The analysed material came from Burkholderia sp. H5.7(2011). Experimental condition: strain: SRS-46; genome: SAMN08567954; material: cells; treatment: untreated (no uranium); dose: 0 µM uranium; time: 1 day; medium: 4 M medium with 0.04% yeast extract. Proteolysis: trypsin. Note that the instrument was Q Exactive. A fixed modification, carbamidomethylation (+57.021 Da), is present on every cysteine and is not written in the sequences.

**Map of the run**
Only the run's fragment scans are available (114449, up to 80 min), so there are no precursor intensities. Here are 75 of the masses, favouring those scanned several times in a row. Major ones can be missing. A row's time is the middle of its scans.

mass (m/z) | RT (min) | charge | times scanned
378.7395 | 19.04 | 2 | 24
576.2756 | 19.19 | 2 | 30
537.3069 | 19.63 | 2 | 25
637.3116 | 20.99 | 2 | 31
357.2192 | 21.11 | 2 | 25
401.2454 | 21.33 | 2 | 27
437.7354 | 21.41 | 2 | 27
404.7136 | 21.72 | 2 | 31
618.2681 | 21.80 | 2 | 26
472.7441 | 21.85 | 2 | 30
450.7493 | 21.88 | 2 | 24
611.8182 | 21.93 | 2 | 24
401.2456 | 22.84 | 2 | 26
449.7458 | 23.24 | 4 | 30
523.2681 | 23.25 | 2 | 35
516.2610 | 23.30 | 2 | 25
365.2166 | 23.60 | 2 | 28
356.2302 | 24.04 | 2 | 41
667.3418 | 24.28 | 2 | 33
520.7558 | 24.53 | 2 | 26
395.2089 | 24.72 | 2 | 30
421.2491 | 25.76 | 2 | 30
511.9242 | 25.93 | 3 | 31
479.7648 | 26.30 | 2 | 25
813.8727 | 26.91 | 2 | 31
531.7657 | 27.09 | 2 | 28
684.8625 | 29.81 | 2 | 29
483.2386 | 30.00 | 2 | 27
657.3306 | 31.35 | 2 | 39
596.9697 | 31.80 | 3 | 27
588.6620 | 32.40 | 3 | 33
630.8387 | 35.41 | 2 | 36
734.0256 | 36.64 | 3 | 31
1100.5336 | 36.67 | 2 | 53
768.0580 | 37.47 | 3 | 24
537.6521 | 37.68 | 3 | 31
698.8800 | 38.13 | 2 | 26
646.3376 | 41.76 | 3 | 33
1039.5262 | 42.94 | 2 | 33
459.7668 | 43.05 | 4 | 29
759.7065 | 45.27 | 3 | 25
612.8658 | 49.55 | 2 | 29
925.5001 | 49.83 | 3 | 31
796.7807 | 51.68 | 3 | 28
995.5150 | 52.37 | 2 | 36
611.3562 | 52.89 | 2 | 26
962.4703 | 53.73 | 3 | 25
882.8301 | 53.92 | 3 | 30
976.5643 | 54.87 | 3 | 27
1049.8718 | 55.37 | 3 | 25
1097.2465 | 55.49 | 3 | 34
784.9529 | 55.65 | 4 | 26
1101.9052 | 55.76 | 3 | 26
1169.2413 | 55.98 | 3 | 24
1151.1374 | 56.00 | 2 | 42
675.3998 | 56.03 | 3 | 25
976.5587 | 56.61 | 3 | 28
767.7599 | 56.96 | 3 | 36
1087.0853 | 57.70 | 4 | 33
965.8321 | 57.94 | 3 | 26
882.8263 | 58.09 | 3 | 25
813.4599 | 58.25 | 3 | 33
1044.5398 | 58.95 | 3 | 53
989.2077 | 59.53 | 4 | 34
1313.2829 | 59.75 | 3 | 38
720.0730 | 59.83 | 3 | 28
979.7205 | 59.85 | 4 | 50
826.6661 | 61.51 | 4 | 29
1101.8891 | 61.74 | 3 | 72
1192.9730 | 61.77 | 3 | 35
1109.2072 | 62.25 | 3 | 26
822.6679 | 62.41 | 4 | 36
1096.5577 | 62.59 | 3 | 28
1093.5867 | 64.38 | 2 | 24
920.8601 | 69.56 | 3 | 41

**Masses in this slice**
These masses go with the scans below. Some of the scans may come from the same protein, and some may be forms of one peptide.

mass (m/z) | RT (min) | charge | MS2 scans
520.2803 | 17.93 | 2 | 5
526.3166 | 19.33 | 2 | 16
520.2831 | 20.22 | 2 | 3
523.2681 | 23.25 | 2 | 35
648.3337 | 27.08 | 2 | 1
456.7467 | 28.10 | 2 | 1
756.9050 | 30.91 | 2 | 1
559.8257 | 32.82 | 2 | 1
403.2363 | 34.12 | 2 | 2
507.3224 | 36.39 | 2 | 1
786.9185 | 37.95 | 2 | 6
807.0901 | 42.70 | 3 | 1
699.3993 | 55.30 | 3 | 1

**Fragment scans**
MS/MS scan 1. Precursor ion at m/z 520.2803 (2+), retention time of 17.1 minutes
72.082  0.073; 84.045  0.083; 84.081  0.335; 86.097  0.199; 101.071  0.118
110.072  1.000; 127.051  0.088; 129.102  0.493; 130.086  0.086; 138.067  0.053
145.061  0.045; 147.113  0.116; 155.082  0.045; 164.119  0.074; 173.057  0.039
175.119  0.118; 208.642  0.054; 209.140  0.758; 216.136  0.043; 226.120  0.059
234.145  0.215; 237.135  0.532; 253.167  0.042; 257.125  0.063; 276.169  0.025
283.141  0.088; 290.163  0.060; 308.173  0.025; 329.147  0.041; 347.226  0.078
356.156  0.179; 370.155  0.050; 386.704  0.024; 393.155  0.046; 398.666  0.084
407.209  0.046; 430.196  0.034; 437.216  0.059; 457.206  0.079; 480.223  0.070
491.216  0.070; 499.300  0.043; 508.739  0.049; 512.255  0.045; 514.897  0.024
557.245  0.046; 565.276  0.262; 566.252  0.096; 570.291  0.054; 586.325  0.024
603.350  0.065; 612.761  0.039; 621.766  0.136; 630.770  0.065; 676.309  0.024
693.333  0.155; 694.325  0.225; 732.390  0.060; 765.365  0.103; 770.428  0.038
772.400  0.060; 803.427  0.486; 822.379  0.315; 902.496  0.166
Matched peaks:
72.082  Imm-V
84.045  Imm-E-H2O
84.081  Imm-K-NH3
86.097  Imm-L/I
101.071  Imm-Q
110.072  Imm-H
129.102  y1-H2O
130.086  y1-NH3
147.113  y1
209.140  a2
216.136  y2-H2O
234.145  y2
237.135  b2
257.125  QQ internal
283.141  b5^2
290.163  b3-H2O
308.173  b3
329.147  AEQ internal
347.226  y3
437.216  b4
457.206  AEQQ internal
565.276  b5
586.325  y5-NH3
603.350  y5
676.309  b6-NH3
693.333  b6
732.390  y6
803.427  y7
902.496  y8
Proposed peptide: HVAEQQLSK 0.99
Protein: a variant or close relative of AsmA family protein (WK67_33950, A0AAU8V9A2, Burkholderia ubonensis)

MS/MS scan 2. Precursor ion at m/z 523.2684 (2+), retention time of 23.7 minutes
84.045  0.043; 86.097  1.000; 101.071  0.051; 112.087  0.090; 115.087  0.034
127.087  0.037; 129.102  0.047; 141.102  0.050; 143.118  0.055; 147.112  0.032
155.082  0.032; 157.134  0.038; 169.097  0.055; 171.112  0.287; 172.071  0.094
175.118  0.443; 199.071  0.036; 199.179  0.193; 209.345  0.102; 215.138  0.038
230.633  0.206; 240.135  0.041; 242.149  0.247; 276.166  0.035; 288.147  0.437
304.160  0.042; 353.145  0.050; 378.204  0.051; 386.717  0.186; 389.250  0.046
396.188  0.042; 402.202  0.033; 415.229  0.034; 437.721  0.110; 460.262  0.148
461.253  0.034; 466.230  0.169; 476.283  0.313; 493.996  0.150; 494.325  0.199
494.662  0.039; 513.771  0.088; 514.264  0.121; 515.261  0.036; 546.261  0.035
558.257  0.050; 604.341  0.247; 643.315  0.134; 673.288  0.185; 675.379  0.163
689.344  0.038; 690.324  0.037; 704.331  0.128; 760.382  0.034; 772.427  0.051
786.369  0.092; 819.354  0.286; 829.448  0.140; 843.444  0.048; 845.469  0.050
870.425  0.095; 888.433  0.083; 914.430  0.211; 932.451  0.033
Matched peaks:
84.045  Imm-E-H2O
86.097  Imm-L/I
101.071  Imm-Q
112.087  Imm-R-NH3
175.118  y1
199.071  b2-H2O
276.166  y2
353.145  b4-H2O
378.204  y7-NH3^2
386.717  y7^2
389.250  y3
415.229  y8^2
476.283  y4
514.264  precursor-H2O^2
604.341  y5
675.379  y6
772.427  y7
829.448  y8
Proposed peptide: ESGPAQSLTR 0.99
Protein: AsmA family protein (WK67_33950, A0AAU8V9A2, Burkholderia ubonensis)

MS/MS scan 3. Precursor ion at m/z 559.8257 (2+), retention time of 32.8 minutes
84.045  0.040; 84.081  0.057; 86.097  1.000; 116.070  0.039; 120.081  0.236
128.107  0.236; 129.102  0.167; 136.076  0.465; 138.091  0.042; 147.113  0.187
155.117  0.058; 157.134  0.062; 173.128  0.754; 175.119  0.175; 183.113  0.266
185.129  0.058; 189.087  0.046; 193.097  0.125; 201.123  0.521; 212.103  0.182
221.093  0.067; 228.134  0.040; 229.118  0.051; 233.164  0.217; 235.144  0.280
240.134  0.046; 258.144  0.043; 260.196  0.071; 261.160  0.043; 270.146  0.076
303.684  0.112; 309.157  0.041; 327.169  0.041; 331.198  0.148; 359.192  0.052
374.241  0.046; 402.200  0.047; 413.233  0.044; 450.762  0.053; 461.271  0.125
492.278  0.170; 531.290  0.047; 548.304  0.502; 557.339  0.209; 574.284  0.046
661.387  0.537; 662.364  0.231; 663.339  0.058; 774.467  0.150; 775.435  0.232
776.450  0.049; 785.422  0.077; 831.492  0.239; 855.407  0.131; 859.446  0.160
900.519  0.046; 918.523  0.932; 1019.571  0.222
Matched peaks:
84.081  Imm-K-NH3
86.097  Imm-L/I
129.102  y1-H2O
147.113  y1
173.128  a2
183.113  b2-H2O
189.087  TS internal
201.123  b2
228.134  NL internal
240.134  SGL-H2O internal
258.144  SGL internal
260.196  y2
270.146  b3-H2O
327.169  b4-H2O
331.198  y6^2
359.192  TSGL internal
374.241  y3
402.200  LSSN internal
450.762  y9-H2O^2
461.271  y4
548.304  y5
661.387  y6
774.467  y7
831.492  y8
859.446  b9
900.519  y9-H2O
918.523  y9
1019.571  y10
Proposed peptide: VTSGLLSSNLK 0.99
Protein: AsmA family protein (WK67_33950, A0AAU8V9A2, Burkholderia ubonensis)

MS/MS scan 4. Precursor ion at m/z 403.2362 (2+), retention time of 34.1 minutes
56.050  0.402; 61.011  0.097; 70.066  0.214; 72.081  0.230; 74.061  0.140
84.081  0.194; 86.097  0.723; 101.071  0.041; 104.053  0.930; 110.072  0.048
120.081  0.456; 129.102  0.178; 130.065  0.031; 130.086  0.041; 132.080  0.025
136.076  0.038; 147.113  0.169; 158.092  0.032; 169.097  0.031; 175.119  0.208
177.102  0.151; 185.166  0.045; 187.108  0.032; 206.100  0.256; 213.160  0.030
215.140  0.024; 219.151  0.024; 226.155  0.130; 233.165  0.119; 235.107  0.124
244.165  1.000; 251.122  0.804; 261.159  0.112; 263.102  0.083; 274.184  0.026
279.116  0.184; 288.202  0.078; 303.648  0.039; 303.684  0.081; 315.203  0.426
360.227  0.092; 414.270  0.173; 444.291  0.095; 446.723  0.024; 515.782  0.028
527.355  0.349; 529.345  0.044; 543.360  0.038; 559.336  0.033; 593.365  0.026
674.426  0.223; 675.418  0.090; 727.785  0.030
Matched peaks:
70.066  Imm-P
72.081  Imm-V
84.081  Imm-K-NH3
86.097  Imm-L/I
104.053  Imm-M
120.081  Imm-F
129.102  y1-H2O
130.086  y1-NH3
147.113  y1
169.097  AP internal
185.166  IV-CO internal
213.160  IV internal
226.155  y2-H2O
233.165  FI-CO internal
244.165  y2
251.122  a2
261.159  FI internal
279.116  b2
315.203  y3
360.227  FIV internal
414.270  y4
527.355  y5
674.426  y6
Proposed peptide: MFIVAPK 0.99
Protein: AsmA family protein (WK67_33950, A0AAU8V9A2, Burkholderia ubonensis)

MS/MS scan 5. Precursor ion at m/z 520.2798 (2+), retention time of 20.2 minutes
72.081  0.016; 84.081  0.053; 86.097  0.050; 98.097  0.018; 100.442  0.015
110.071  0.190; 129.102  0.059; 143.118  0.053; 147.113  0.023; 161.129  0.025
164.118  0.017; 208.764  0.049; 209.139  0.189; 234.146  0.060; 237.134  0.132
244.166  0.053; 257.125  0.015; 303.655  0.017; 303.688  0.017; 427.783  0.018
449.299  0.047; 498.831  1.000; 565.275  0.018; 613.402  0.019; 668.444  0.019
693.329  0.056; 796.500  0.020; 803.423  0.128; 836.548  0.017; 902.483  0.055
The same precursor as scan 1, but 3 min later. Recurring here: scan 1's b2, b5, b6, y1, y2, y7 and y8.
Matched peaks:
72.081  Imm-V
84.081  Imm-K-NH3
86.097  Imm-L/I
110.071  Imm-H
129.102  y1-H2O
147.113  y1
209.139  a2
234.146  y2
237.134  b2
565.275  b5
693.329  b6
803.423  y7
902.483  y8
Proposed peptide: HVAEQQLSK 0.99
Protein: a variant or close relative of AsmA family protein (WK67_33950, A0AAU8V9A2, Burkholderia ubonensis)

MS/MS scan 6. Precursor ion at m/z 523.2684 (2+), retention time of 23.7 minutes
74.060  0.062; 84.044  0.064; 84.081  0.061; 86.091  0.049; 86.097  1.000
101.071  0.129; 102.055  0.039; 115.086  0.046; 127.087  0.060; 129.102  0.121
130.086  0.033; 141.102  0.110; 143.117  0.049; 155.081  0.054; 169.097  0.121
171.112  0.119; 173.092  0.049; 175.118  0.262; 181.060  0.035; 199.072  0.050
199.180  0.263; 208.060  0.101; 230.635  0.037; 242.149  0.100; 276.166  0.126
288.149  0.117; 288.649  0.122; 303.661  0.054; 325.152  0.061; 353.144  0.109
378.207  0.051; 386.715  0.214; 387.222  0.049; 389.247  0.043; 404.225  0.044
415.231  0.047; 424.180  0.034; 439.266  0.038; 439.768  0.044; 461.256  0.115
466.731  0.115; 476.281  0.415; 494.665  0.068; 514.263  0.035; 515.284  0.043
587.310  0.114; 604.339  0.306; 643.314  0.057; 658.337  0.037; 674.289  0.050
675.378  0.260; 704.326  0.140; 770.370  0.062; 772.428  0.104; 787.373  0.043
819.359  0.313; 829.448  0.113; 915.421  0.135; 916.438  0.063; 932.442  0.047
The same precursor as scan 2 and at about the same time. Shared peaks include that scan's y3, y4, y5, y6, y7, y7^2, y8 and y8^2.
Matched peaks:
74.060  Imm-T
84.044  Imm-E-H2O
86.097  Imm-L/I
101.071  Imm-Q
102.055  a1
127.087  GP-CO internal
141.102  PA-CO internal
155.081  GP internal
169.097  PA internal
175.118  y1
199.072  b2-H2O
276.166  y2
353.144  b4-H2O
378.207  y7-NH3^2
386.715  y7^2
389.247  y3
415.231  y8^2
424.180  b5-H2O
476.281  y4
514.263  precursor-H2O^2
587.310  y5-NH3
604.339  y5
675.378  y6
770.370  b8
772.428  y7
829.448  y8
Proposed peptide: ESGPAQSLTR 0.99
Protein: AsmA family protein (WK67_33950, A0AAU8V9A2, Burkholderia ubonensis)

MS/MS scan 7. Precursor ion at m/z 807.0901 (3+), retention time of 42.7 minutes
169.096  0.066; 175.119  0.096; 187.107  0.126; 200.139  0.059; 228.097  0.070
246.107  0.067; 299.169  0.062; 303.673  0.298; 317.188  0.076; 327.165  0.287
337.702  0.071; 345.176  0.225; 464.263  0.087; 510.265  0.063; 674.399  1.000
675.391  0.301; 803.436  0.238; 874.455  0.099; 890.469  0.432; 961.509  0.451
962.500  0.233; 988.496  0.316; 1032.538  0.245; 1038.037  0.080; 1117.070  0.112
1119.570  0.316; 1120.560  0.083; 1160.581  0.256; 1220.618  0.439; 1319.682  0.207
Matched peaks:
169.096  b2-H2O
175.119  y1
187.107  b2
200.139  AK internal
228.097  SGT-H2O internal
246.107  SGT internal
317.188  y3
327.165  b4-H2O
337.702  y6^2
345.176  b4
464.263  y4
674.399  y6
803.436  y7
874.455  y17^2
890.469  y8
961.509  y9
988.496  y19^2
1032.538  y10
1038.037  y20^2
1117.070  y22^2
1119.570  y11
1160.581  y23^2
1220.618  y12
1319.682  y13
Proposed peptide: VSGTVDLNDAKVTSAASEPLFAAR 0.99
Protein: AsmA family protein (WK67_33950, A0AAU8V9A2, Burkholderia ubonensis)

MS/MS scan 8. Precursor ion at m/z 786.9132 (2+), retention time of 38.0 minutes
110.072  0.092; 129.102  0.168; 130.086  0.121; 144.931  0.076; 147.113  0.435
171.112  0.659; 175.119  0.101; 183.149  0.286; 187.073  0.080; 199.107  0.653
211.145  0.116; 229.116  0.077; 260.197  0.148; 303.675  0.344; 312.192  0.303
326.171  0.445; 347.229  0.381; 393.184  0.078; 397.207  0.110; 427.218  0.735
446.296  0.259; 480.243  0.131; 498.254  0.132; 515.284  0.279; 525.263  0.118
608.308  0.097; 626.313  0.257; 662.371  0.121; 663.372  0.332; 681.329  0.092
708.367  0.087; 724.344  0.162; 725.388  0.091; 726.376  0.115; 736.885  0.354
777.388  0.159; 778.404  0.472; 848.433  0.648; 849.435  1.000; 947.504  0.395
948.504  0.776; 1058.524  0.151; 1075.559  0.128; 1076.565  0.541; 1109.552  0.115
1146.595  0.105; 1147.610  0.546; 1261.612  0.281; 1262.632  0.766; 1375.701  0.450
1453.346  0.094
Matched peaks:
129.102  y1-H2O
130.086  y1-NH3
147.113  y1
171.112  a2
183.149  PL-CO internal
187.073  DA internal
199.107  b2
211.145  PL internal
229.116  LD internal
260.197  y2
312.192  b3
326.171  PLD internal
347.229  y3
397.207  PLDA internal
427.218  b4
446.296  y4
480.243  b5-H2O
498.254  b5
525.263  PLDAQ internal
608.308  b6-H2O
626.313  b6
662.371  y6
725.388  b7
848.433  y8
947.504  y9
1058.524  y10-NH3
1075.559  y10
1146.595  y11
Proposed peptide: TPLDAQVADSEVSLK 0.99
Protein: AsmA family protein (WK67_33950, A0AAU8V9A2, Burkholderia ubonensis)

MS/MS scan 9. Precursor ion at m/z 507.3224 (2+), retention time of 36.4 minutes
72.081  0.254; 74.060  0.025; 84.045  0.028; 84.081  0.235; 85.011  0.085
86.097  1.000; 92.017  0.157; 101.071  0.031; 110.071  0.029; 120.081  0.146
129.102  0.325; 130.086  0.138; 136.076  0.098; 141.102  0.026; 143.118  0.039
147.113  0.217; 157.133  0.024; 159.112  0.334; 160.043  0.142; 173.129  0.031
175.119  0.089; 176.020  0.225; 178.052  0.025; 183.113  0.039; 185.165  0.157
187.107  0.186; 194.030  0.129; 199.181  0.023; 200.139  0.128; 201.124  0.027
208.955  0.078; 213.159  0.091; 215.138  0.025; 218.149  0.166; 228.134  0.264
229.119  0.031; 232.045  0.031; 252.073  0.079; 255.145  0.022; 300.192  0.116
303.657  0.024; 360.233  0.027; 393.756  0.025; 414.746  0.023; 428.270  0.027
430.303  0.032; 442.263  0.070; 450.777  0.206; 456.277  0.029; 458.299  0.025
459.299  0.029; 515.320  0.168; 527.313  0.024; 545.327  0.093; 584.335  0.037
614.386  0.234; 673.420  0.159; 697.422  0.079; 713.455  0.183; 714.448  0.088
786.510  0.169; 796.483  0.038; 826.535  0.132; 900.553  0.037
Matched peaks:
72.081  Imm-V
84.081  Imm-K-NH3
86.097  Imm-L/I
129.102  y1-H2O
130.086  y1-NH3
147.113  y1
185.165  IV-CO internal
200.139  a2
201.124  y2-NH3
213.159  IV internal
218.149  y2
228.134  b2
229.119  DI internal
300.192  y3-NH3
393.756  y7^2
430.303  y4
442.263  y8-NH3^2
450.777  y8^2
456.277  KDIV internal
527.313  y5-H2O
545.327  y5
584.335  b5
673.420  y6
697.422  b6
786.510  y7
796.483  b7
900.553  y8
Proposed peptide: LNLKDIVAK 0.99
Protein: AsmA family protein (WK67_33950, A0AAU8V9A2, Burkholderia ubonensis)
Probable second peptide in the scan: SVIVVGPTLK (2+), giving b2 187.107, y4 458.299, y5 515.320, y6 614.386, y7 713.455, y8 826.535

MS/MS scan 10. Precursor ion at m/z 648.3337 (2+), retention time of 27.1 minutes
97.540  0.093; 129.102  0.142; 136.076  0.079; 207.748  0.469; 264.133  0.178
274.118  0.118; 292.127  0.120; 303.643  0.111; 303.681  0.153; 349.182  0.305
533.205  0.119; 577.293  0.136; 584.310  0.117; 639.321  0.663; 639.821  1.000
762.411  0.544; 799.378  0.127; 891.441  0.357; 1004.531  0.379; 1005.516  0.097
Matched peaks:
136.076  Imm-Y
264.133  a2
274.118  b2-H2O
292.127  b2
349.182  y3
577.293  y5
584.310  y10^2
639.321  precursor-H2O^2
639.821  precursor-NH3^2
762.411  y7
891.441  y8
1004.531  y9
Proposed peptide: QYLEGKIDSSR 0.99
Protein: AsmA family protein (WK67_33950, A0AAU8V9A2, Burkholderia ubonensis)

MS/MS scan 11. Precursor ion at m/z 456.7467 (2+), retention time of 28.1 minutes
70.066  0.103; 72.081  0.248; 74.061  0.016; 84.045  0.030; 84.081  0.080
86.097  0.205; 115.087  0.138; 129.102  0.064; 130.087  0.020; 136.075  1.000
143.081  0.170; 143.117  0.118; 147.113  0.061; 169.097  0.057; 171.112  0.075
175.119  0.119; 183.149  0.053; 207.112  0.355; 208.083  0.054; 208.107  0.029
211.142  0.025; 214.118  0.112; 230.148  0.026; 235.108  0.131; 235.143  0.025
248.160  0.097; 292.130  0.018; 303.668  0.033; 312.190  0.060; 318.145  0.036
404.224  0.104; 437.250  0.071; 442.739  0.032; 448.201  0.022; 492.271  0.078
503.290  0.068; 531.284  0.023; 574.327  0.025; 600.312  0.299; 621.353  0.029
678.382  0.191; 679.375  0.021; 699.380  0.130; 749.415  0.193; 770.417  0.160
Matched peaks:
70.066  Imm-P
74.061  Imm-T
84.081  Imm-K-NH3
86.097  Imm-L/I
129.102  y1-H2O
130.087  y1-NH3
136.075  Imm-Y
147.113  y1
183.149  PI-CO internal
207.112  a2
211.142  PI internal
230.148  y2-H2O
235.108  b2
248.160  y2
292.130  b3
312.190  PIT internal
318.145  GYP internal
621.353  y5
678.382  y6
749.415  y7
Proposed peptide: YAGYPITK 0.80
Protein: AsmA family protein (WK67_33950, A0AAU8V9A2, Burkholderia ubonensis), if the peptide is right

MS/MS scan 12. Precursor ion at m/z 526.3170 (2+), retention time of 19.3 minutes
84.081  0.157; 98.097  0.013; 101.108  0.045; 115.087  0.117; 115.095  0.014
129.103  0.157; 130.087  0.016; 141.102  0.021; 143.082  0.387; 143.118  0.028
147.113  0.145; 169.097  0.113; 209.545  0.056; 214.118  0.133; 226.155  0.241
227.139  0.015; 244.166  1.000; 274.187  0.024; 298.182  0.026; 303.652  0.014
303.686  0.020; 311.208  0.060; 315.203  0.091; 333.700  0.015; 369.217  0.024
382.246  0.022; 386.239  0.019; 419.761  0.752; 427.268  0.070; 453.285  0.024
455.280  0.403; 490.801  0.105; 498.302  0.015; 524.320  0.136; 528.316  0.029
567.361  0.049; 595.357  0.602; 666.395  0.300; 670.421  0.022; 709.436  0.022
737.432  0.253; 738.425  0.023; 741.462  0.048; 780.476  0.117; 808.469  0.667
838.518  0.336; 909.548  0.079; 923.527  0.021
Matched peaks:
84.081  Imm-K-NH3
101.108  a1
129.103  y1-H2O
130.087  y1-NH3
147.113  y1
226.155  y2-H2O
227.139  y2-NH3
244.166  y2
315.203  y3
333.700  b7^2
369.217  b8^2
386.239  y4
666.395  b7
709.436  a8
737.432  b8
780.476  a9
808.469  b9
923.527  y10
Proposed peptide: KLAAQPGAAPK 0.98
Protein: a variant or close relative of AsmA family protein (WK67_33950, A0AAU8V9A2, Burkholderia ubonensis)

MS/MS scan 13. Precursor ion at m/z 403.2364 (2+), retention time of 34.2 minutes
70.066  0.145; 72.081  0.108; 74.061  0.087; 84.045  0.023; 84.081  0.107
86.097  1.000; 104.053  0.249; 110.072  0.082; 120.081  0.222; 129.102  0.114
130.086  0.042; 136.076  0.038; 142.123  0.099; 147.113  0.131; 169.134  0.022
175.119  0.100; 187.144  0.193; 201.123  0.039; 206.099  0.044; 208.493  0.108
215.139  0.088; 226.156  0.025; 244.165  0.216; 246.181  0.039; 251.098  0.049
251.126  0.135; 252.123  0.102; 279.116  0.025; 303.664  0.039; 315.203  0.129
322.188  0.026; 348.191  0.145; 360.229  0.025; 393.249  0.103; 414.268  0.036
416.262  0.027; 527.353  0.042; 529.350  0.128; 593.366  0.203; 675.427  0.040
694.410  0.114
The same precursor as scan 4 and at about the same time. Recurring here: scan 4's b2, y1, y2, y3, y4 and y5.
Matched peaks:
70.066  Imm-P
72.081  Imm-V
84.081  Imm-K-NH3
86.097  Imm-L/I
104.053  Imm-M
120.081  Imm-F
129.102  y1-H2O
130.086  y1-NH3
147.113  y1
226.156  y2-H2O
244.165  y2
279.116  b2
315.203  y3
360.229  FIV internal
414.268  y4
527.353  y5
Proposed peptide: MFIVAPK 0.99
Protein: AsmA family protein (WK67_33950, A0AAU8V9A2, Burkholderia ubonensis)

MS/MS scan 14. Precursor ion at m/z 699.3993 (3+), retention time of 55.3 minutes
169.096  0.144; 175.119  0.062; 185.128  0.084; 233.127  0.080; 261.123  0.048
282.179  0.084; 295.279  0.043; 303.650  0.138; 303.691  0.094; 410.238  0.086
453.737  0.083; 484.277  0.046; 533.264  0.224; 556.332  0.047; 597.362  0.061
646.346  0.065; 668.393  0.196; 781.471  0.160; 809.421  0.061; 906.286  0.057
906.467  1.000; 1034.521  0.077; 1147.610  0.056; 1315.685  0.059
Matched peaks:
169.096  PA internal
175.119  y1
185.128  AL internal
233.127  PY-CO internal
261.123  PY internal
282.179  ALP internal
410.238  PALQ internal
453.737  y8^2
484.277  b5
533.264  y5
597.362  b6
646.346  y6
668.393  b7
781.471  b8
809.421  y7
906.467  y8
1034.521  y9
1147.610  y10
1315.685  y12
Proposed peptide: [+27.9949]-LTVAALALPALQPYLGEATR 0.70 or LT[+27.9949]VAALALPALQPYLGEATR 0.15
The peaks do not settle the modification site.
Protein: a variant or close relative of AsmA family protein (WK67_33950, A0AAU8V9A2, Burkholderia ubonensis)

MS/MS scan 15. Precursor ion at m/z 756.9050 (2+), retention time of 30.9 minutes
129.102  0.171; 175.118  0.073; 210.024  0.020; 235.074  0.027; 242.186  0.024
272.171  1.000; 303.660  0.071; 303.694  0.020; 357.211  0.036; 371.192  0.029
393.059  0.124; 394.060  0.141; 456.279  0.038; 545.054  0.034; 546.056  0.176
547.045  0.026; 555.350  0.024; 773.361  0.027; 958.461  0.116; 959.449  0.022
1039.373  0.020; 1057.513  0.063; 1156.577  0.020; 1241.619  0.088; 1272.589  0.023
Matched peaks:
175.118  y1
242.186  b2
272.171  y2
357.211  b3
371.192  DVVG internal
456.279  b4
555.350  b5
958.461  y9
1057.513  y10
1156.577  y11
1241.619  b12
Proposed peptide: LKDVVGQGESIDPR 0.90
Protein: AsmA family protein (WK67_33950, A0AAU8V9A2, Burkholderia ubonensis)

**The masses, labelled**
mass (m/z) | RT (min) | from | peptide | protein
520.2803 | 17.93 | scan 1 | HVAEQQLSK | a variant or close relative of AsmA family protein (A0AAU8V9A2)
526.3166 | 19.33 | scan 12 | KLAAQPGAAPK | a variant or close relative of AsmA family protein (A0AAU8V9A2)
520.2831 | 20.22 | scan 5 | HVAEQQLSK | a variant or close relative of AsmA family protein (A0AAU8V9A2)
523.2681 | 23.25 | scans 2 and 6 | ESGPAQSLTR | AsmA family protein (A0AAU8V9A2)
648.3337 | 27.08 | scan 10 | QYLEGKIDSSR | AsmA family protein (A0AAU8V9A2)
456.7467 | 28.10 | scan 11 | YAGYPITK (uncertain) | AsmA family protein (A0AAU8V9A2), if the peptide is right
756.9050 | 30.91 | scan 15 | LKDVVGQGESIDPR | AsmA family protein (A0AAU8V9A2)
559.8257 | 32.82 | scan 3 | VTSGLLSSNLK | AsmA family protein (A0AAU8V9A2)
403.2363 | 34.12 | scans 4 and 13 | MFIVAPK | AsmA family protein (A0AAU8V9A2)
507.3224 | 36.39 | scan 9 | LNLKDIVAK | AsmA family protein (A0AAU8V9A2)
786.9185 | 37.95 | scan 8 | TPLDAQVADSEVSLK | AsmA family protein (A0AAU8V9A2)
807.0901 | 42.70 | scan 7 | VSGTVDLNDAKVTSAASEPLFAAR | AsmA family protein (A0AAU8V9A2)
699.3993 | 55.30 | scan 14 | [+27.9949]-LTVAALALPALQPYLGEATR (site uncertain) | a variant or close relative of AsmA family protein (A0AAU8V9A2)

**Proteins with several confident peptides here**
- Scans 1, 2, 3, 4, 5, 6, 7, 8, 9, 10, 12, 13, 14 and 15: 11 peptides of AsmA family protein (WK67_33950, A0AAU8V9A2, Burkholderia ubonensis) or of its close relatives. Scan 11 may belong here too.